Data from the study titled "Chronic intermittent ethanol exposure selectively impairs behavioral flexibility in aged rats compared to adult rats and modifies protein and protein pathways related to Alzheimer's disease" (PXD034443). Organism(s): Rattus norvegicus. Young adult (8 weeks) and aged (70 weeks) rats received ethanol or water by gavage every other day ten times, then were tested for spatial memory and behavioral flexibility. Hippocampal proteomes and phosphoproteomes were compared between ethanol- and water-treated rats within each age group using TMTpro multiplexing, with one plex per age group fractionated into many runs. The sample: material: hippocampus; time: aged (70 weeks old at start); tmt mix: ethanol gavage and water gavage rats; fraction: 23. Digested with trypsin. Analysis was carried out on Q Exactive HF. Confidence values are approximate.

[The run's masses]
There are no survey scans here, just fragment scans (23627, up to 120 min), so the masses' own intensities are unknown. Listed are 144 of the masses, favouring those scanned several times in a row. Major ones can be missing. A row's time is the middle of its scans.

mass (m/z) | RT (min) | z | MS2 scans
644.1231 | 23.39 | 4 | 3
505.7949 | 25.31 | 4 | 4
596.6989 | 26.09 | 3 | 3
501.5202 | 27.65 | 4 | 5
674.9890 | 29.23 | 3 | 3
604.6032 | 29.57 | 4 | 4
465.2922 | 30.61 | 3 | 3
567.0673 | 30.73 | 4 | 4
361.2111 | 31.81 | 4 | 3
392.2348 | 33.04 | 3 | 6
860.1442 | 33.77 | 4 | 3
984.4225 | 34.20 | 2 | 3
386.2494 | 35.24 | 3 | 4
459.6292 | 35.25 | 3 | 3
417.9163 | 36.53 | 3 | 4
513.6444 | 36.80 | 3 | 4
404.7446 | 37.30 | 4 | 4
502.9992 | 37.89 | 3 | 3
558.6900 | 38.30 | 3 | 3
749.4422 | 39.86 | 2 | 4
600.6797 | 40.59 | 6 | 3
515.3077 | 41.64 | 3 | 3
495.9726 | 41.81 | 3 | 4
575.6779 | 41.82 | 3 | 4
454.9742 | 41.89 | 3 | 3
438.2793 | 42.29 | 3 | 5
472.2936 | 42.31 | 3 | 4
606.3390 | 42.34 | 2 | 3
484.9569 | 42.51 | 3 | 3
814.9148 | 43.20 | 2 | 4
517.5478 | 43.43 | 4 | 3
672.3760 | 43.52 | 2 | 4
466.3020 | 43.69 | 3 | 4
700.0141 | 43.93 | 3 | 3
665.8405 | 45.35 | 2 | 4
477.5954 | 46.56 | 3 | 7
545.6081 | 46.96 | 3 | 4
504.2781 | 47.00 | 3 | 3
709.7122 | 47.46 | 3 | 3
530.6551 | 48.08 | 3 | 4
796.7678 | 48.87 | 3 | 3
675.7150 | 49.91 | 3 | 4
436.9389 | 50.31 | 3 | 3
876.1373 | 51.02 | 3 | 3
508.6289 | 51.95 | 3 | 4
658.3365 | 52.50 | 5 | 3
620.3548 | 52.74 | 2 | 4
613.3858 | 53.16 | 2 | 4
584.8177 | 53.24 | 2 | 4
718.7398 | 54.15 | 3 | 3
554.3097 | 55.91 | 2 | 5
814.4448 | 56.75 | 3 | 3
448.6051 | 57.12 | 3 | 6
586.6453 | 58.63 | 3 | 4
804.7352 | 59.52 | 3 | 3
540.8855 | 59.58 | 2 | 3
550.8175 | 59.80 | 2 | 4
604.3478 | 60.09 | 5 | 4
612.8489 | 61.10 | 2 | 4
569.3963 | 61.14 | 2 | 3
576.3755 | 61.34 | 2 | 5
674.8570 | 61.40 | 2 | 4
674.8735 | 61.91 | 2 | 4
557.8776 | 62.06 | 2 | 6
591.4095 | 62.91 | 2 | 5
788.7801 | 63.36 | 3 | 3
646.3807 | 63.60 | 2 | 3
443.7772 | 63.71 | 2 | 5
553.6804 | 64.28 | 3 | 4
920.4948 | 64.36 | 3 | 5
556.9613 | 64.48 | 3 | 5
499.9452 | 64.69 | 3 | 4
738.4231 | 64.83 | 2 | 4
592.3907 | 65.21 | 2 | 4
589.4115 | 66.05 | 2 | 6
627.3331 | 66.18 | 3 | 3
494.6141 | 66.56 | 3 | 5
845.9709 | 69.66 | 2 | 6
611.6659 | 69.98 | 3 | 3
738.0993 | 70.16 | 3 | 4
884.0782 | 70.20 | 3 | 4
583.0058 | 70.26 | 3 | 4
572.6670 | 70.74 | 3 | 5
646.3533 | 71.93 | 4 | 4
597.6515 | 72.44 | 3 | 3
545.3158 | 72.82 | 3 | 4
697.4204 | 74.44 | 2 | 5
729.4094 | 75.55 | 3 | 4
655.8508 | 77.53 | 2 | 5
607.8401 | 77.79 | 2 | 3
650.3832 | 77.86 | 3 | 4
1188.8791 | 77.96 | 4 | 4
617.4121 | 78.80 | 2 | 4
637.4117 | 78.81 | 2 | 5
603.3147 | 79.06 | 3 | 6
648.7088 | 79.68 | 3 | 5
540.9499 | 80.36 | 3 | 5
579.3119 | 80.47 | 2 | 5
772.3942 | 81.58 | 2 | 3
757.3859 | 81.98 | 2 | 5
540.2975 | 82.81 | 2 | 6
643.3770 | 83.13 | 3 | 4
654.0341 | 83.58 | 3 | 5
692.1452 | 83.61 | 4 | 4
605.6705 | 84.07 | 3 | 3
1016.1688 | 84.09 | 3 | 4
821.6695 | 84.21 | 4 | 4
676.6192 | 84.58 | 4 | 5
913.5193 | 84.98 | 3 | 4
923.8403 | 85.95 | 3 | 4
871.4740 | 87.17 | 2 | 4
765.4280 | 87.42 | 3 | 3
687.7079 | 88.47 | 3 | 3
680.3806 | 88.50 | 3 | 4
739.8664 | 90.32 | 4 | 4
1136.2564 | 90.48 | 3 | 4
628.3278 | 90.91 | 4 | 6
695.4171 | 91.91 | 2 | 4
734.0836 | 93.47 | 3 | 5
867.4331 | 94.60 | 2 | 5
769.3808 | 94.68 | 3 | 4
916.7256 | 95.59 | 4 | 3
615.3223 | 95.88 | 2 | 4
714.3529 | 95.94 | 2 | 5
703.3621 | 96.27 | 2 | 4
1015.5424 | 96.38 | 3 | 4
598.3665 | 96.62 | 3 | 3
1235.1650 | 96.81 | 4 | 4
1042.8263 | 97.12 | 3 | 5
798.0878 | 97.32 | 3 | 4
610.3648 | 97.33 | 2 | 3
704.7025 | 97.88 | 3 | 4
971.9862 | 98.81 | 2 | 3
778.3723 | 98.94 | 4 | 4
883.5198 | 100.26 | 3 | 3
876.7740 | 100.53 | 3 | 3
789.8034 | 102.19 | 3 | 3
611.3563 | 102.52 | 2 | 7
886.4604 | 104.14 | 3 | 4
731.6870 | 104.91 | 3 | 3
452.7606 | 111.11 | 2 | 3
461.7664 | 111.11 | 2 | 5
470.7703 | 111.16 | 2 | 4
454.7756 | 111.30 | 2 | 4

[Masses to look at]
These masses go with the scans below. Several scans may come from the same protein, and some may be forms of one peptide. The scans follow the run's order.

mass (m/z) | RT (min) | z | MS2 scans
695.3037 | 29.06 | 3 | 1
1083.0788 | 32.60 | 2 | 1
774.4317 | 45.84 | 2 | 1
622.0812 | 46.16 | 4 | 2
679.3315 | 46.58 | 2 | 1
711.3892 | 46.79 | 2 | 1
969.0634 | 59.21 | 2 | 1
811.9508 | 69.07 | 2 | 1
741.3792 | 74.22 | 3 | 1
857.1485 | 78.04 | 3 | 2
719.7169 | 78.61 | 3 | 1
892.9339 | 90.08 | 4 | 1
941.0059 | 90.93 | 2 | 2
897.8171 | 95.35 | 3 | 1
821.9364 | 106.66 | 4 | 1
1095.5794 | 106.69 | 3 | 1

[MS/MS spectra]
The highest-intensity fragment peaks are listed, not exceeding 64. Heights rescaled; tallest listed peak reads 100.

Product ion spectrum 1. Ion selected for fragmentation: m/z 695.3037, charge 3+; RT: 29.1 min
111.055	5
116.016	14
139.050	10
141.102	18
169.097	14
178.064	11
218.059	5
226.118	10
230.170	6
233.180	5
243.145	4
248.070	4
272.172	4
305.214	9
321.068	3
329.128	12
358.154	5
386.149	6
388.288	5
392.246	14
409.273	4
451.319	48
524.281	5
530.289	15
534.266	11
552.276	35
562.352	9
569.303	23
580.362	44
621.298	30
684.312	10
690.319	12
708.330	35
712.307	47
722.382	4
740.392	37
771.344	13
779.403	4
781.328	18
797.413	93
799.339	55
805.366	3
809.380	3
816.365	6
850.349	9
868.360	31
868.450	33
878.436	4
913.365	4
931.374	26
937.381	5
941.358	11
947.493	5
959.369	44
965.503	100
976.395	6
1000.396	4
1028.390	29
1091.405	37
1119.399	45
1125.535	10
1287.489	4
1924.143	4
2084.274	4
Proposed peptides:
1) [+304.2071]-SC[+57.0215]C[+57.0215]SC[+57.0215]C[+57.0215]PAGC[+57.0215]EK[+304.2071]: 0.99
Source protein: Metallothionein-3 (Mt3, P37361)
Interpreted peaks:
- internal PA-CO, 141.102
- internal PA, 169.097
- internal GC[+57.0215], 218.059
- internal PAG, 226.118
- internal C[+57.0215]S, 248.070
- cleaved tag, 305.214
- internal C[+57.0215]C[+57.0215], 321.068
- internal C[+57.0215]PA, 329.128
- internal C[+57.0215]PAG, 386.149
- b1, 392.246
- y1, 451.319
- a2, 524.281
- b2-H2O, 534.266
- b2, 552.276
- y2-H2O, 562.352
- y2, 580.362
- a3, 684.312
- b3, 712.307
- y3-H2O, 722.382
- y3, 740.392
- a4, 771.344
- y4-H2O, 779.403
- b4-H2O, 781.328
- y4, 797.413
- b4, 799.339
- y5, 868.450
- a5, 931.374
- b5-H2O, 941.358
- y6-H2O, 947.493
- b5, 959.369
- y6, 965.503
- a6, 1091.405
- b6, 1119.399
- y7, 1125.535
- b8, 1287.489

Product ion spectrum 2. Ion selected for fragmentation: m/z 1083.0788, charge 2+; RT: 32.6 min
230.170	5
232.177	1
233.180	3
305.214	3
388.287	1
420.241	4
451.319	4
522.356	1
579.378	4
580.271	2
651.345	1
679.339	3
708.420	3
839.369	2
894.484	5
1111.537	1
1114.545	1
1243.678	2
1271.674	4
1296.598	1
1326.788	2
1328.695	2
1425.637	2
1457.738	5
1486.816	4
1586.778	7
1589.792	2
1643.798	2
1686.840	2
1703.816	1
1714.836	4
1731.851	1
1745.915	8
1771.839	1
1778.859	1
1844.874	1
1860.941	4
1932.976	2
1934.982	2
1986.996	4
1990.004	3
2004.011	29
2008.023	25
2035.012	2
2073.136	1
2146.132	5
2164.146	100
Proposed peptides:
1) [+304.2071]-DC[+57.0215]VC[+57.0215]K[+304.2071]GEEGAK[+304.2071]: 0.99
Source protein: Metallothionein-3 (Mt3, P37361)
Interpreted peaks:
- cleaved tag, 305.214
- b1, 420.241
- y1, 451.319
- y2, 522.356
- y3, 579.378
- b2, 580.271
- a3, 651.345
- b3, 679.339
- y4, 708.420
- b4, 839.369
- y6, 894.484
- a5, 1243.678
- b5, 1271.674
- y7, 1326.788
- b6, 1328.695
- b7, 1457.738
- y8, 1486.816
- b8, 1586.778
- b9, 1643.798
- a10, 1686.840
- b10, 1714.836
- y10, 1745.915

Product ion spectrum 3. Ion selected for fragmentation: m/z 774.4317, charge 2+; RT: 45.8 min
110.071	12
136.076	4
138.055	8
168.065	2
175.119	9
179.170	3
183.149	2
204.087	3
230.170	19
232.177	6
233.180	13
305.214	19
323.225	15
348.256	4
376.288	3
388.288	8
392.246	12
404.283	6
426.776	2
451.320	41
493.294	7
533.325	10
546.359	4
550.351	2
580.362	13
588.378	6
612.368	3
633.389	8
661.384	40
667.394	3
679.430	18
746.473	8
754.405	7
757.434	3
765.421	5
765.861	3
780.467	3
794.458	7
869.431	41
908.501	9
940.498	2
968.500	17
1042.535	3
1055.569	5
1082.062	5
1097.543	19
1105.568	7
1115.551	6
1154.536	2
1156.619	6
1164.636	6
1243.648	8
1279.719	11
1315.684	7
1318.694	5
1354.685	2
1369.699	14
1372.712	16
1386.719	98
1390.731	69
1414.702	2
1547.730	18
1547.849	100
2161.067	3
Proposed peptides:
1) [+304.2071]-STFNDVEK[+304.2071]: 0.99
Source protein: Activity-dependent neuroprotector homeobox protein (Adnp, Q9JKL8)
Interpreted peaks:
- cleaved tag, 305.214
- b1, 392.246
- y1, 451.320
- b2, 493.294
- y2, 580.362
- a3, 612.368
- y3, 679.430
- b4, 754.405
- parent-H2O^2, 765.421
- y4, 794.458
- b5, 869.431
- y5, 908.501
- b6, 968.500
- y6, 1055.569
- b7, 1097.543
- y7, 1156.619
- parent, 1547.849

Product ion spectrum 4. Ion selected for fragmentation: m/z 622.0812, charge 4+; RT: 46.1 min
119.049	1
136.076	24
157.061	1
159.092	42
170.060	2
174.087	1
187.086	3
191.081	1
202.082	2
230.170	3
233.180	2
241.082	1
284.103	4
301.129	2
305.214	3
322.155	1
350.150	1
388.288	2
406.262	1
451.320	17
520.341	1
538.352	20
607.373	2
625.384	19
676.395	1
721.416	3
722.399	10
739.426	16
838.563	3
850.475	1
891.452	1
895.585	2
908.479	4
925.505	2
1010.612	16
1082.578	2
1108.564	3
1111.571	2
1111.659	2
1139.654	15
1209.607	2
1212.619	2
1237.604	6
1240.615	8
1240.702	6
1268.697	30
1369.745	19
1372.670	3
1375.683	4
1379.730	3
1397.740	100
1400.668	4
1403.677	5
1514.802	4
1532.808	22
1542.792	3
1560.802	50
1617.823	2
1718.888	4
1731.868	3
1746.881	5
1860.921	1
Proposed peptides:
1) [+304.2071]-TK[+304.2071]GDEEEYWNSSK[+304.2071]: 0.99
Source protein: Spermatogenesis-defective protein 39 homolog (Vipas39, Q5PQN6)
Interpreted peaks:
- immonium Y, 136.076
- immonium W, 159.092
- internal NS-CO, 174.087
- internal NS, 202.082
- internal WN, 301.129
- cleaved tag, 305.214
- internal YW-CO, 322.155
- internal YW, 350.150
- b1, 406.262
- y1, 451.320
- y2-H2O, 520.341
- y2, 538.352
- y3-H2O, 607.373
- y3, 625.384
- y4-H2O, 721.416
- y4-NH3, 722.399
- y4, 739.426
- b2, 838.563
- b3, 895.585
- y5-NH3, 908.479
- y5, 925.505
- b4, 1010.612
- a5, 1111.659
- b5, 1139.654
- a6, 1240.702
- b6, 1268.697
- a7, 1369.745
- b7-H2O, 1379.730
- b7, 1397.740
- a8, 1532.808
- b8-H2O, 1542.792
- b8, 1560.802
- a9, 1718.888
- b9, 1746.881
- b10, 1860.921

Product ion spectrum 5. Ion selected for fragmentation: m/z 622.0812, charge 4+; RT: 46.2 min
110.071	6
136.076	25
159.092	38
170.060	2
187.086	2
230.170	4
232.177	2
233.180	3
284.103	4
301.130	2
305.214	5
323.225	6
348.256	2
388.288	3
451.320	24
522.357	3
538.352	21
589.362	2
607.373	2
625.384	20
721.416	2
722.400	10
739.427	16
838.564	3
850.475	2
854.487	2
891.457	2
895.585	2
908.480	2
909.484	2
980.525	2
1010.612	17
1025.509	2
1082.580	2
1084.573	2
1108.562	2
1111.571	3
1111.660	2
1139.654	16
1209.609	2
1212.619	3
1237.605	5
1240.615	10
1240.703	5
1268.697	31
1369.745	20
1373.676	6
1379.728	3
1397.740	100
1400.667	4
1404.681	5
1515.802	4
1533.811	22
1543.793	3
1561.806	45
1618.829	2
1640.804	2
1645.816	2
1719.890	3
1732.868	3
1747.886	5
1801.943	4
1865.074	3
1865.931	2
Same precursor as scan 4 and at about the same time. Recurring here: that scan's b4, b5, b6, b7, y1, y2, y3 and y4.
Proposed peptides:
1) [+304.2071]-TK[+304.2071]GDEEEYWNSSK[+304.2071]: 0.99
Source protein: Spermatogenesis-defective protein 39 homolog (Vipas39, Q5PQN6)
Interpreted peaks:
- immonium Y, 136.076
- immonium W, 159.092
- internal WN, 301.130
- cleaved tag, 305.214
- y1, 451.320
- y2, 538.352
- y3-H2O, 607.373
- y3, 625.384
- y4-H2O, 721.416
- y4-NH3, 722.400
- y4, 739.427
- b2, 838.564
- b3, 895.585
- y5-NH3, 908.480
- b4, 1010.612
- a5, 1111.660
- b5, 1139.654
- a6, 1240.703
- b6, 1268.697
- a7, 1369.745
- b7-H2O, 1379.728
- b7, 1397.740

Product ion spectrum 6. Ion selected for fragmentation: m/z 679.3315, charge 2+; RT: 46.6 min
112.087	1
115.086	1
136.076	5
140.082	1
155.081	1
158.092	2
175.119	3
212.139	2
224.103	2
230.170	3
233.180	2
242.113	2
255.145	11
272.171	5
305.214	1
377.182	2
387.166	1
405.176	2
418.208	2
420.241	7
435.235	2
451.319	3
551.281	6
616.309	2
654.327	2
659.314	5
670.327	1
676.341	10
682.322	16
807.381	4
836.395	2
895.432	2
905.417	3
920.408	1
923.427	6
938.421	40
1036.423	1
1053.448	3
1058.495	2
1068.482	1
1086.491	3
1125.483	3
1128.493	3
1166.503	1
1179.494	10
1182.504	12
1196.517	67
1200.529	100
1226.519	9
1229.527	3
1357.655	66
Proposed peptides:
1) [+304.2071]-DMMPGSYPR: 0.99
Source protein: NADH dehydrogenase [ubiquinone] 1 beta subcomplex subunit 8, mitochondrial (Ndufb8, B2RYS8)
Interpreted peaks:
- immonium R-NH3, 112.087
- immonium Y, 136.076
- y1-NH3, 158.092
- y1, 175.119
- internal PGS-H2O, 224.103
- internal PGS, 242.113
- y2-NH3, 255.145
- y2, 272.171
- cleaved tag, 305.214
- internal PGSY, 405.176
- y3-NH3, 418.208
- b1, 420.241
- y3, 435.235
- b2, 551.281
- a3, 654.327
- y6-NH3, 659.314
- parent-H2O^2, 670.327
- y6, 676.341
- b3, 682.322
- y7, 807.381
- b5, 836.395
- a6, 895.432
- b6-H2O, 905.417
- y8-H2O, 920.408
- b6, 923.427
- y8, 938.421
- a7, 1058.495
- b7-H2O, 1068.482
- b7, 1086.491
- parent, 1357.655

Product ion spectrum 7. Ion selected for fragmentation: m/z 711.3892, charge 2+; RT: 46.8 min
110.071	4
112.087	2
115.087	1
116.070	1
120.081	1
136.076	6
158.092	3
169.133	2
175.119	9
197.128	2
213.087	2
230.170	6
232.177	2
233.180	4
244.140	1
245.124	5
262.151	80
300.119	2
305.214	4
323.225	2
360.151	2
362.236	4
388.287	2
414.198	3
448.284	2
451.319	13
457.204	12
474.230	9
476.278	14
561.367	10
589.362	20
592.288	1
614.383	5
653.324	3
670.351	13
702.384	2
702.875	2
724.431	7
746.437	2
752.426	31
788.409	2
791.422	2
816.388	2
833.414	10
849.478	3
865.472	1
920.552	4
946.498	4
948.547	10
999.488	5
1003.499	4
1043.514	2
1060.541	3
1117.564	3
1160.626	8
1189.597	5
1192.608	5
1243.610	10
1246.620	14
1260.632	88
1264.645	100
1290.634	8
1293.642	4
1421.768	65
Proposed peptides:
1) [+304.2071]-GNIYPVPDSR: 0.99
Source protein: L-2-hydroxyglutarate dehydrogenase, mitochondrial (L2hgdh, D3ZVS2)
Interpreted peaks:
- immonium R-NH3, 112.087
- immonium Y, 136.076
- y1-NH3, 158.092
- internal PV-CO, 169.133
- y1, 175.119
- internal PV, 197.128
- internal PD, 213.087
- y2-H2O, 244.140
- y2-NH3, 245.124
- y2, 262.151
- internal PDS, 300.119
- cleaved tag, 305.214
- y3-NH3, 360.151
- b1, 362.236
- a2, 448.284
- y4-NH3, 457.204
- y4, 474.230
- b2, 476.278
- a3, 561.367
- b3, 589.362
- y6-NH3, 653.324
- y6, 670.351
- parent-H2O^2, 702.384
- parent-NH3^2, 702.875
- a4, 724.431
- b4, 752.426
- y7-NH3, 816.388
- y7, 833.414
- b5, 849.478
- a6, 920.552
- y8, 946.498
- b6, 948.547
- y9-NH3, 1043.514
- y9, 1060.541
- b8, 1160.626
- parent, 1421.768

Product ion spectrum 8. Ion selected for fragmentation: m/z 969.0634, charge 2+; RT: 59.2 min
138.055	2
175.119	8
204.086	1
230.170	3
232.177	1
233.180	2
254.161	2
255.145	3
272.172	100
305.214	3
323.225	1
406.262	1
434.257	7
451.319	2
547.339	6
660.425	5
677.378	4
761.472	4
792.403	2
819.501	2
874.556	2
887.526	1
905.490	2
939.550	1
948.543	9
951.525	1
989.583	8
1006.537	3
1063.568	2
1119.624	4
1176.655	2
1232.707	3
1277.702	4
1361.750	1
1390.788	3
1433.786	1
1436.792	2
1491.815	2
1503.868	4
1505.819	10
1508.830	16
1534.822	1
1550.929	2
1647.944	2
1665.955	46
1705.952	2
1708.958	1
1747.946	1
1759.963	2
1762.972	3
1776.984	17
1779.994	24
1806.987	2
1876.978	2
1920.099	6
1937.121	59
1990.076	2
Proposed peptides:
1) [+304.2071]-ELLTLDEK[+304.2071]DPR: 0.99
Source protein: Small ribosomal subunit protein uS4 (Rps9, P29314)
Interpreted peaks:
- y1, 175.119
- y2-H2O, 254.161
- y2-NH3, 255.145
- y2, 272.172
- cleaved tag, 305.214
- a1, 406.262
- b1, 434.257
- b2, 547.339
- b3, 660.425
- internal DEK[+304.2071], 677.378
- b4, 761.472
- internal DEK[+304.2071]D, 792.403
- y4, 819.501
- b5, 874.556
- y5, 948.543
- b6, 989.583
- y6, 1063.568
- y7, 1176.655
- y8, 1277.702
- y9, 1390.788
- y10, 1503.868
- b8, 1550.929
- b9-H2O, 1647.944
- b9, 1665.955
- parent, 1937.121

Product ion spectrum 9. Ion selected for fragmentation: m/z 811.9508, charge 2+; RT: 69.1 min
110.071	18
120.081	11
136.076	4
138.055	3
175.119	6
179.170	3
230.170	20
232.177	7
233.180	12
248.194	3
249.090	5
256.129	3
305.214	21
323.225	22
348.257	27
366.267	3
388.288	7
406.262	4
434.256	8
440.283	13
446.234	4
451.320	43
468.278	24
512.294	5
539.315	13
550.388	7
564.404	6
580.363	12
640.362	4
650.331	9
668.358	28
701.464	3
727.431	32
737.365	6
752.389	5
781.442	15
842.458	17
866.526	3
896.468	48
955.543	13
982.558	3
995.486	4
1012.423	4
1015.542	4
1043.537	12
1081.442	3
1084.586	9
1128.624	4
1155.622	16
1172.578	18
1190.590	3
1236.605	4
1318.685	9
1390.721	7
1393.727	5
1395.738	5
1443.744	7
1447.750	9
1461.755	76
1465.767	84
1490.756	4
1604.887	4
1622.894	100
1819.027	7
Proposed peptides:
1) [+304.2071]-YAELDFEK[+304.2071]: 0.99
Source protein: Adhesion G protein-coupled receptor B1 (Adgrb1, C0HL12)
Interpreted peaks:
- immonium F, 120.081
- immonium Y, 136.076
- cleaved tag, 305.214
- a1, 440.283
- y1, 451.320
- b1, 468.278
- b2, 539.315
- y2, 580.363
- a3, 640.362
- b3, 668.358
- y3, 727.431
- b4, 781.442
- y4, 842.458
- b5, 896.468
- y5, 955.543
- a6, 1015.542
- b6, 1043.537
- y6, 1084.586
- y7, 1155.622
- b7, 1172.578
- parent, 1622.894

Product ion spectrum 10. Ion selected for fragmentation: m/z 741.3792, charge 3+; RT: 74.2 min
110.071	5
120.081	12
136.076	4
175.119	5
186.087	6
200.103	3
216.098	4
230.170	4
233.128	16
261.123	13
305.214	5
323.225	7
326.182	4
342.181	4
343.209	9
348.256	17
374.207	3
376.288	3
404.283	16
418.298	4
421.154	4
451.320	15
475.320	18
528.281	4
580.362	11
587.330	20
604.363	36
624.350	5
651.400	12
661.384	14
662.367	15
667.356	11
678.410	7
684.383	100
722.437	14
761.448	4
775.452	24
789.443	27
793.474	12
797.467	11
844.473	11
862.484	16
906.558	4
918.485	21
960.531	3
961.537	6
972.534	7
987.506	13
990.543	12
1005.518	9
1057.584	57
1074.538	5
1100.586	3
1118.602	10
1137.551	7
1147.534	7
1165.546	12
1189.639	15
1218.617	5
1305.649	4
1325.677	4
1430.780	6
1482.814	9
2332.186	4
Proposed peptides:
1) [+304.2071]-VAEGQESC[+57.0215]PYLPPFPAR: 0.99
Source protein: Large ribosomal subunit protein mL38 (Mrpl38, Q5PQN9)
Interpreted peaks:
- immonium F, 120.081
- immonium Y, 136.076
- y1, 175.119
- internal GQ, 186.087
- internal PY-CO, 233.128
- internal PY, 261.123
- cleaved tag, 305.214
- y3-NH3, 326.182
- internal PPF, 342.181
- y3, 343.209
- internal PYL, 374.207
- a1, 376.288
- b1, 404.283
- internal C[+57.0215]PY, 421.154
- b2, 475.320
- y5, 587.330
- b3, 604.363
- b4, 661.384
- y6-NH3, 667.356
- y6, 684.383
- a5, 761.448
- b5, 789.443
- y7, 797.467
- b6, 918.485
- y8, 960.531
- b7-H2O, 987.506
- b7, 1005.518
- y9, 1057.584
- a8, 1137.551
- b8-H2O, 1147.534
- b8, 1165.546
Further peaks fit a co-eluting peptide: [+304.2071]-IEDLSQQAQLAAAEK[+304.2071]/3 at m/z 741.75, with y1 451.320, y2 580.362, y3 651.400, b3 662.367, y4 722.437, b4 775.452, y5 793.474, b5 862.484, y6 906.558, b6 990.543, b7 1118.602, b8 1189.639, b10 1430.780

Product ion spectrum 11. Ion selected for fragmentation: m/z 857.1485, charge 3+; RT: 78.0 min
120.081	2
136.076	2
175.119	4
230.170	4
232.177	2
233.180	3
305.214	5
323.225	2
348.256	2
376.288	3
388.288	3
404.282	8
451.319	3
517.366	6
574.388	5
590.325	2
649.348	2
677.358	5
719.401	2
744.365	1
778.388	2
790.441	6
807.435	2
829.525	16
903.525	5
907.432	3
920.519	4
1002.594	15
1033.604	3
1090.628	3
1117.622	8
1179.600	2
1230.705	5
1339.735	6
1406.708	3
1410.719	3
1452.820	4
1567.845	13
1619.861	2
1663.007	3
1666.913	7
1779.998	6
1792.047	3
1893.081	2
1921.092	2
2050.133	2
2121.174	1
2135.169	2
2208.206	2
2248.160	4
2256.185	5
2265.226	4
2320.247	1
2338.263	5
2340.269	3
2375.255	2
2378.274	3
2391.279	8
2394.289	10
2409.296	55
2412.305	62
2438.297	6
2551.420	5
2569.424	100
Proposed peptides:
1) [+304.2071]-GSAEEEK[+304.2071]IDVILSSSQIR: 0.99
Source protein: Spermatogenesis-defective protein 39 homolog (Vipas39, Q5PQN6)
Interpreted peaks:
- y1, 175.119
- cleaved tag, 305.214
- y5, 590.325
- b4, 649.348
- y6, 677.358
- b5, 778.388
- y7, 790.441
- y8, 903.525
- b6, 907.432
- y9, 1002.594
- y10, 1117.622
- y11, 1230.705
- b7, 1339.735
- b8, 1452.820
- b9, 1567.845
- y12, 1663.007
- b10, 1666.913
- b11, 1779.998
- y13, 1792.047
- b12, 1893.081
- y14, 1921.092
- y15, 2050.133
- y16, 2121.174
- y17, 2208.206
- b16-NH3, 2265.226
- b17-NH3, 2378.274
- parent, 2569.424

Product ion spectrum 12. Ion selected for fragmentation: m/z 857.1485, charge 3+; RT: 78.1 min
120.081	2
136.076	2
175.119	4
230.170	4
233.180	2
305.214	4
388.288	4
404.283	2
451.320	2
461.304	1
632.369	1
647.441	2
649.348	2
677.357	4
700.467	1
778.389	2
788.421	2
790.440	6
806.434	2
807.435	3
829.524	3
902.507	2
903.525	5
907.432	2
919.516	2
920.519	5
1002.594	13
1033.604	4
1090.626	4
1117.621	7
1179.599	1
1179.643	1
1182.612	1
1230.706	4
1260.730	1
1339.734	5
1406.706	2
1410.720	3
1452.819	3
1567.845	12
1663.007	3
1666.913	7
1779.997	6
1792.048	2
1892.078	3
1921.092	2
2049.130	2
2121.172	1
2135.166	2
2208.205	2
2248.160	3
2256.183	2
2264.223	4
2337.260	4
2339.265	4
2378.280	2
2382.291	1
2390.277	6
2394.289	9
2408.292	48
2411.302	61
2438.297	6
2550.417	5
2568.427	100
The same precursor as scan 11 and at about the same time. Shared peaks include that scan's y9, y10, y11, y12, y13, y14, y16 and y17.
Proposed peptides:
1) [+304.2071]-GSAEEEK[+304.2071]IDVILSSSQIR: 0.99
Source protein: Spermatogenesis-defective protein 39 homolog (Vipas39, Q5PQN6)
Interpreted peaks:
- y1, 175.119
- cleaved tag, 305.214
- b4, 649.348
- y6, 677.357
- b5, 778.389
- y7, 790.440
- y8, 903.525
- b6, 907.432
- y9, 1002.594
- y10, 1117.621
- y11, 1230.706
- b7, 1339.734
- b8, 1452.819
- b9, 1567.845
- y12, 1663.007
- b10, 1666.913
- b11, 1779.997
- y13, 1792.048
- y14, 1921.092
- b14-H2O, 2049.130
- y16, 2121.172
- y17, 2208.205
- b16-H2O, 2264.223
- b17-NH3, 2378.280

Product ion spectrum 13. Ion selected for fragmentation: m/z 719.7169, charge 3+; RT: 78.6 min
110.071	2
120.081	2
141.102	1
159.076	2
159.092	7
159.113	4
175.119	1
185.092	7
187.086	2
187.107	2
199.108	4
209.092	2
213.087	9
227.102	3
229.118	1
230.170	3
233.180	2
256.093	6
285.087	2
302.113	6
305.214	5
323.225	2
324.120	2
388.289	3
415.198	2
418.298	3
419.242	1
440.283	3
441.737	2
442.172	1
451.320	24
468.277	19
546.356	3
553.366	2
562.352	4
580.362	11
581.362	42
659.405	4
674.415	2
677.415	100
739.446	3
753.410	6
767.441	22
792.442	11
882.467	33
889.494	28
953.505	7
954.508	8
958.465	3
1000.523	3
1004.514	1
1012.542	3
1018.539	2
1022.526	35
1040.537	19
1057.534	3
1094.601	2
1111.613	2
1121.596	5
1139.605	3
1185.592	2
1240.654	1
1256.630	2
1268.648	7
Proposed peptides:
1) [+304.2071]-YLWDASVEPDPEK[+304.2071]: 0.99
Source protein: NADH dehydrogenase [ubiquinone] 1 beta subcomplex subunit 7 (Ndufb7, D3ZLT1)
Interpreted peaks:
- internal AS, 159.076
- immonium W, 159.092
- internal SV-CO, 159.113
- internal PD-CO, 185.092
- internal SV, 187.107
- internal EP-CO, 199.108
- internal EP-H2O, 209.092
- internal PD, 213.087
- internal EP, 227.102
- internal VE, 229.118
- internal WD, 302.113
- cleaved tag, 305.214
- internal LWD, 415.198
- a1, 440.283
- y1, 451.320
- b1, 468.277
- a2, 553.366
- y2-H2O, 562.352
- y2, 580.362
- b2, 581.362
- y3-H2O, 659.405
- y3, 677.415
- a3, 739.446
- b3, 767.441
- y4, 792.442
- b4, 882.467
- y5, 889.494
- b5, 953.505
- b5 isotope, 954.508
- y6-H2O, 1000.523
- a6, 1012.542
- y6, 1018.539
- b6-H2O, 1022.526
- b6, 1040.537
- a7, 1111.613
- b7-H2O, 1121.596
- b7, 1139.605
- a8, 1240.654
- b8, 1268.648

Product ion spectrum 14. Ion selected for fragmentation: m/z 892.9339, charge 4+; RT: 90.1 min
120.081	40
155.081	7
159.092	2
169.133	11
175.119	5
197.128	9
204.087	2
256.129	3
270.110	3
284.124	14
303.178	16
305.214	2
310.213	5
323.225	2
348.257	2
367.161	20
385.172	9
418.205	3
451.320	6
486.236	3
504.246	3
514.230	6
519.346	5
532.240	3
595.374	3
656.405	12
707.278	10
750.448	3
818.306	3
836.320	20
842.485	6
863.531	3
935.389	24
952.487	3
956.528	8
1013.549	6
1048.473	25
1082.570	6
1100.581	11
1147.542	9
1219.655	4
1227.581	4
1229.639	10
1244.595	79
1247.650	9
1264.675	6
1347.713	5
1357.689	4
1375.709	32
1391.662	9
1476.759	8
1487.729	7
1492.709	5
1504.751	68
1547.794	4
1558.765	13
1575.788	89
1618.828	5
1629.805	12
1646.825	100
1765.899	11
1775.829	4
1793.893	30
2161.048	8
Proposed peptides:
1) [+304.2071]-TIHWNGSFQEAAFPGETFPVLVEC[+57.0215]EDGAR: 0.99
Source protein: Polyamine oxidase (Paox, A0A8I6AEP5)
Interpreted peaks:
- immonium F, 120.081
- internal PG, 155.081
- immonium W, 159.092
- internal PV-CO, 169.133
- y1, 175.119
- internal PV, 197.128
- internal PGE, 284.124
- y3, 303.178
- cleaved tag, 305.214
- internal PVL, 310.213
- internal PGET, 385.172
- y4, 418.205
- b2, 519.346
- internal PGETF, 532.240
- b3, 656.405
- y6, 707.278
- y7-H2O, 818.306
- y7, 836.320
- b4, 842.485
- y8, 935.389
- b5, 956.528
- b6, 1013.549
- y9, 1048.473
- b7-H2O, 1082.570
- b7, 1100.581
- y10, 1147.542
- a8, 1219.655
- b8-H2O, 1229.639
- y11, 1244.595
- b8, 1247.650
- a9, 1347.713
- b9-H2O, 1357.689
- b9, 1375.709
- y12, 1391.662
- a10, 1476.759
- b10-NH3, 1487.729
- y13, 1492.709
- b10, 1504.751
- a11, 1547.794
- b11-NH3, 1558.765
- b11, 1575.788
- a12, 1618.828
- b12-NH3, 1629.805
- b12, 1646.825
- a13, 1765.899
- y16, 1775.829
- b13, 1793.893
- b17-NH3, 2161.048

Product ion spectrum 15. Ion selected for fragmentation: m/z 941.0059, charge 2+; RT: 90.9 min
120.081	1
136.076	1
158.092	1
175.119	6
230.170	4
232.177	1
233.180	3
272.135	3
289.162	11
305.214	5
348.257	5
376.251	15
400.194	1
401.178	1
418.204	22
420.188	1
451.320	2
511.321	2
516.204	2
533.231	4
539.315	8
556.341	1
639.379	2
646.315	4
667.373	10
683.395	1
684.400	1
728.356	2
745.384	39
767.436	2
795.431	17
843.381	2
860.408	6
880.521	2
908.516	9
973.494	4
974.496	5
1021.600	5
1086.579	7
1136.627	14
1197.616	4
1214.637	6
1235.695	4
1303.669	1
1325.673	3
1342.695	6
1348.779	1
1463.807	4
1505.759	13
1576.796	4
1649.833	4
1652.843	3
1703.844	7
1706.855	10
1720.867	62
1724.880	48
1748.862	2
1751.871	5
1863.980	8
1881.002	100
Proposed peptides:
1) [+304.2071]-AYQQILDVLDENR: 0.99
Source protein: Mitochondrial fission factor (Mff, A0A0G2K2M2)
Interpreted peaks:
- immonium Y, 136.076
- y1-NH3, 158.092
- y1, 175.119
- y2-NH3, 272.135
- y2, 289.162
- cleaved tag, 305.214
- a1, 348.257
- b1, 376.251
- y3-H2O, 400.194
- y3-NH3, 401.178
- y3, 418.204
- internal YQQ, 420.188
- a2, 511.321
- y4-NH3, 516.204
- y4, 533.231
- b2, 539.315
- a3, 639.379
- y5, 646.315
- b3, 667.373
- y6-NH3, 728.356
- y6, 745.384
- a4, 767.436
- b4, 795.431
- y7-NH3, 843.381
- y7, 860.408
- a5, 880.521
- b5, 908.516
- y8, 973.494
- b6, 1021.600
- y9, 1086.579
- b7, 1136.627
- y10-NH3, 1197.616
- y10, 1214.637
- b8, 1235.695
- y11-NH3, 1325.673
- y11, 1342.695
- b9, 1348.779
- b10, 1463.807
- y12, 1505.759
- parent, 1881.002

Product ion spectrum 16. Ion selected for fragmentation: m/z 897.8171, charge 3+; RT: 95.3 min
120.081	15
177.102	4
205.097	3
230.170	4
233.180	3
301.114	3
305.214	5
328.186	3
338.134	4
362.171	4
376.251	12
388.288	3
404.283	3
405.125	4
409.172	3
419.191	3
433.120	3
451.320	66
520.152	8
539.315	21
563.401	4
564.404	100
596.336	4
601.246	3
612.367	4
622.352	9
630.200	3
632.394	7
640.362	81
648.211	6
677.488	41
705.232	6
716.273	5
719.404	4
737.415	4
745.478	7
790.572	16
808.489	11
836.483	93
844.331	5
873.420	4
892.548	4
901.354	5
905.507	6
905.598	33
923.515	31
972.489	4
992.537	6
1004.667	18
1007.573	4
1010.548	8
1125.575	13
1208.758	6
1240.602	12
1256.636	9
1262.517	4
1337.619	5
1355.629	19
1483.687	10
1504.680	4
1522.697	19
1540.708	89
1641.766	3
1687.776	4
Proposed peptides:
1) [+304.2071]-AYTPVSSDDDQGFVDLIIK[+304.2071]: 0.99
Source protein: NADH-cytochrome b5 reductase 2 (Cyb5r2, Q6AY12)
Interpreted peaks:
- immonium F, 120.081
- internal GF-CO, 177.102
- internal GF, 205.097
- internal DQG, 301.114
- cleaved tag, 305.214
- internal VDL, 328.186
- internal YTP, 362.171
- b1, 376.251
- internal SSDD, 405.125
- internal GFVD, 419.191
- internal SDDD, 433.120
- y1, 451.320
- b2, 539.315
- y2, 564.404
- internal PVSSDD, 601.246
- a3, 612.367
- b3-H2O, 622.352
- b3, 640.362
- y3, 677.488
- b4-H2O, 719.404
- b4, 737.415
- y4, 790.572
- a5, 808.489
- b5, 836.483
- b6-H2O, 905.507
- y5, 905.598
- b6, 923.515
- b7-H2O, 992.537
- y6, 1004.667
- b7, 1010.548
- b8, 1125.575
- y8, 1208.758
- b9, 1240.602
- b10-H2O, 1337.619
- b10, 1355.629
- b11, 1483.687
- b12-H2O, 1522.697
- b12, 1540.708
- b13, 1687.776

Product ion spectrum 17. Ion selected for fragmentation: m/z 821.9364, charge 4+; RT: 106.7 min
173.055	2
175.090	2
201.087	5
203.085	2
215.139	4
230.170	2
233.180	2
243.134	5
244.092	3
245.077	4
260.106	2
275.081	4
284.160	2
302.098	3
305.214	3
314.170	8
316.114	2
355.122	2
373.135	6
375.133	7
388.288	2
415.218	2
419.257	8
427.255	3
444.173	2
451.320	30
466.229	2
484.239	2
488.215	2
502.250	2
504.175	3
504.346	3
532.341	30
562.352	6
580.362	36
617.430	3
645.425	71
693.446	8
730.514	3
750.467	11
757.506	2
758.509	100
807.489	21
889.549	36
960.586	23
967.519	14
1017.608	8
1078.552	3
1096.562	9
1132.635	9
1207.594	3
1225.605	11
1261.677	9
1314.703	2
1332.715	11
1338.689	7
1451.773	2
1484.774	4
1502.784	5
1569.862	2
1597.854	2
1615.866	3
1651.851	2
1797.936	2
Proposed peptides:
1) [+304.2071]-NILIMAGDEASTIAEIIEEC[+57.0215]GGLEK[+304.2071]: 0.99
Source protein: Importin subunit alpha (Kpna3, Q56R18)
Interpreted peaks:
- internal GD, 173.055
- internal MA-CO, 175.090
- internal EA, 201.087
- internal MA, 203.085
- internal TI, 215.139
- internal EI, 243.134
- internal AGD, 244.092
- internal DE, 245.077
- internal MAG, 260.106
- internal C[+57.0215]GG, 275.081
- internal GDE, 302.098
- cleaved tag, 305.214
- internal IAE, 314.170
- internal DEA, 316.114
- internal AGDE, 373.135
- internal MAGD, 375.133
- internal TIAE, 415.218
- b1, 419.257
- internal IAEI, 427.255
- y1, 451.320
- a2, 504.346
- b2, 532.341
- y2-H2O, 562.352
- y2, 580.362
- a3, 617.430
- b3, 645.425
- y3, 693.446
- a4, 730.514
- y4, 750.467
- b4, 758.509
- y5, 807.489
- b5, 889.549
- b6, 960.586
- y6, 967.519
- b7, 1017.608
- y7-H2O, 1078.552
- y7, 1096.562
- b8, 1132.635
- y8-H2O, 1207.594
- y8, 1225.605
- b9, 1261.677
- b10-H2O, 1314.703
- b10, 1332.715
- y9, 1338.689
- y10, 1451.773
- b12-H2O, 1502.784
- b13-H2O, 1615.866
- y12, 1651.851

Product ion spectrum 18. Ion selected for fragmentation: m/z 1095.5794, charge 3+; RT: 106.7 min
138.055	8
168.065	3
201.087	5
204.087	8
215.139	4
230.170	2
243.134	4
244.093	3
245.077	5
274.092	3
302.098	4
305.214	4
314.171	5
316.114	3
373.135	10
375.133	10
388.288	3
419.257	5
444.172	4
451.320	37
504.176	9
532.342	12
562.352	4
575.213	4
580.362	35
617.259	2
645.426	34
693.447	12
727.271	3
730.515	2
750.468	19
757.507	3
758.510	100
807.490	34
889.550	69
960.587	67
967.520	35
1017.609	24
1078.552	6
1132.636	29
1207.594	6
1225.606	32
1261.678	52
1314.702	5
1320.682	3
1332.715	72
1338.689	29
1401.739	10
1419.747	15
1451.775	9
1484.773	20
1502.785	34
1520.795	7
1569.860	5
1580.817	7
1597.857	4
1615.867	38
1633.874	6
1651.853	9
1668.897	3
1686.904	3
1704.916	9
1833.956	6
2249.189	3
Same neutral mass as scan 17, at another charge and at about the same time. Recurring here: scan 17's y3, y4, y5, y6, y8, y9, y10 and y12.
Proposed peptides:
1) [+304.2071]-NILIMAGDEASTIAEIIEEC[+57.0215]GGLEK[+304.2071]: 0.99
Source protein: Importin subunit alpha (Kpna3, Q56R18)
Interpreted peaks:
- internal EA, 201.087
- internal TI, 215.139
- internal EI, 243.134
- internal AGD, 244.093
- internal DE, 245.077
- internal GDE, 302.098
- cleaved tag, 305.214
- internal IAE, 314.171
- internal DEA, 316.114
- internal AGDE, 373.135
- internal MAGD, 375.133
- b1, 419.257
- y1, 451.320
- b2, 532.342
- y2-H2O, 562.352
- y2, 580.362
- b3, 645.426
- y3, 693.447
- a4, 730.515
- y4, 750.468
- b4, 758.510
- y5, 807.490
- b5, 889.550
- b6, 960.587
- y6, 967.520
- b7, 1017.609
- y7-H2O, 1078.552
- b8, 1132.636
- y8-H2O, 1207.594
- y8, 1225.606
- b9, 1261.678
- b10-H2O, 1314.702
- b10, 1332.715
- y9, 1338.689
- b11-H2O, 1401.739
- b11, 1419.747
- y10, 1451.775
- b12-H2O, 1502.785
- b12, 1520.795
- y11, 1580.817
- b13-H2O, 1615.867
- b13, 1633.874
- y12, 1651.853
- b14-H2O, 1686.904
- b14, 1704.916
- b15, 1833.956

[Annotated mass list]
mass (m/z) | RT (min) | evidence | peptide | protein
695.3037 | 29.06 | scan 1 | [+304.2071]-SC[+57.0215]C[+57.0215]SC[+57.0215]C[+57.0215]PAGC[+57.0215]EK[+304.2071] | Mt3
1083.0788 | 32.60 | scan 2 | [+304.2071]-DC[+57.0215]VC[+57.0215]K[+304.2071]GEEGAK[+304.2071] | Mt3
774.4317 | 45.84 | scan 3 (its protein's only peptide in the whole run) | [+304.2071]-STFNDVEK[+304.2071] | Adnp (rests on one peptide)
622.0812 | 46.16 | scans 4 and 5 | [+304.2071]-TK[+304.2071]GDEEEYWNSSK[+304.2071] | Vipas39
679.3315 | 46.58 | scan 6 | [+304.2071]-DMMPGSYPR | Ndufb8
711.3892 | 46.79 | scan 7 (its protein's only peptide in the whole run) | [+304.2071]-GNIYPVPDSR | L2hgdh (rests on one peptide)
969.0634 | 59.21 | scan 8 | [+304.2071]-ELLTLDEK[+304.2071]DPR | Rps9
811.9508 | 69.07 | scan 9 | [+304.2071]-YAELDFEK[+304.2071] | Adgrb1
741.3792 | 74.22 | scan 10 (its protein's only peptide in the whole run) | [+304.2071]-VAEGQESC[+57.0215]PYLPPFPAR | Mrpl38 (rests on one peptide)
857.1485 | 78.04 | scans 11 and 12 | [+304.2071]-GSAEEEK[+304.2071]IDVILSSSQIR | Vipas39
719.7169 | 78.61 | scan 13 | [+304.2071]-YLWDASVEPDPEK[+304.2071] | Ndufb7
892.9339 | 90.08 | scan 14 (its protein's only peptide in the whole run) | [+304.2071]-TIHWNGSFQEAAFPGETFPVLVEC[+57.0215]EDGAR | Paox (rests on one peptide)
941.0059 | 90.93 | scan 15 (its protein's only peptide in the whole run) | [+304.2071]-AYQQILDVLDENR | Mff (rests on one peptide)
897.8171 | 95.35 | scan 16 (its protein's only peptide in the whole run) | [+304.2071]-AYTPVSSDDDQGFVDLIIK[+304.2071] | Cyb5r2 (rests on one peptide)
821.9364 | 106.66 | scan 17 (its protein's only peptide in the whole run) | [+304.2071]-NILIMAGDEASTIAEIIEEC[+57.0215]GGLEK[+304.2071] | Kpna3 (rests on one peptide)
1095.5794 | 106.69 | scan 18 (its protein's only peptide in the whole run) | [+304.2071]-NILIMAGDEASTIAEIIEEC[+57.0215]GGLEK[+304.2071] | Kpna3 (rests on one peptide)

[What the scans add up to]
- Scans 1 and 2: 2 peptides of Metallothionein-3 (Mt3, P37361). These scans cover residues 33-44 and 48-58 of its 66 residues.
- Scans 4, 5, 11 and 12: 2 peptides of Spermatogenesis-defective protein 39 homolog (Vipas39, Q5PQN6). These scans cover residues 4-16 and 440-457 of its 460 residues.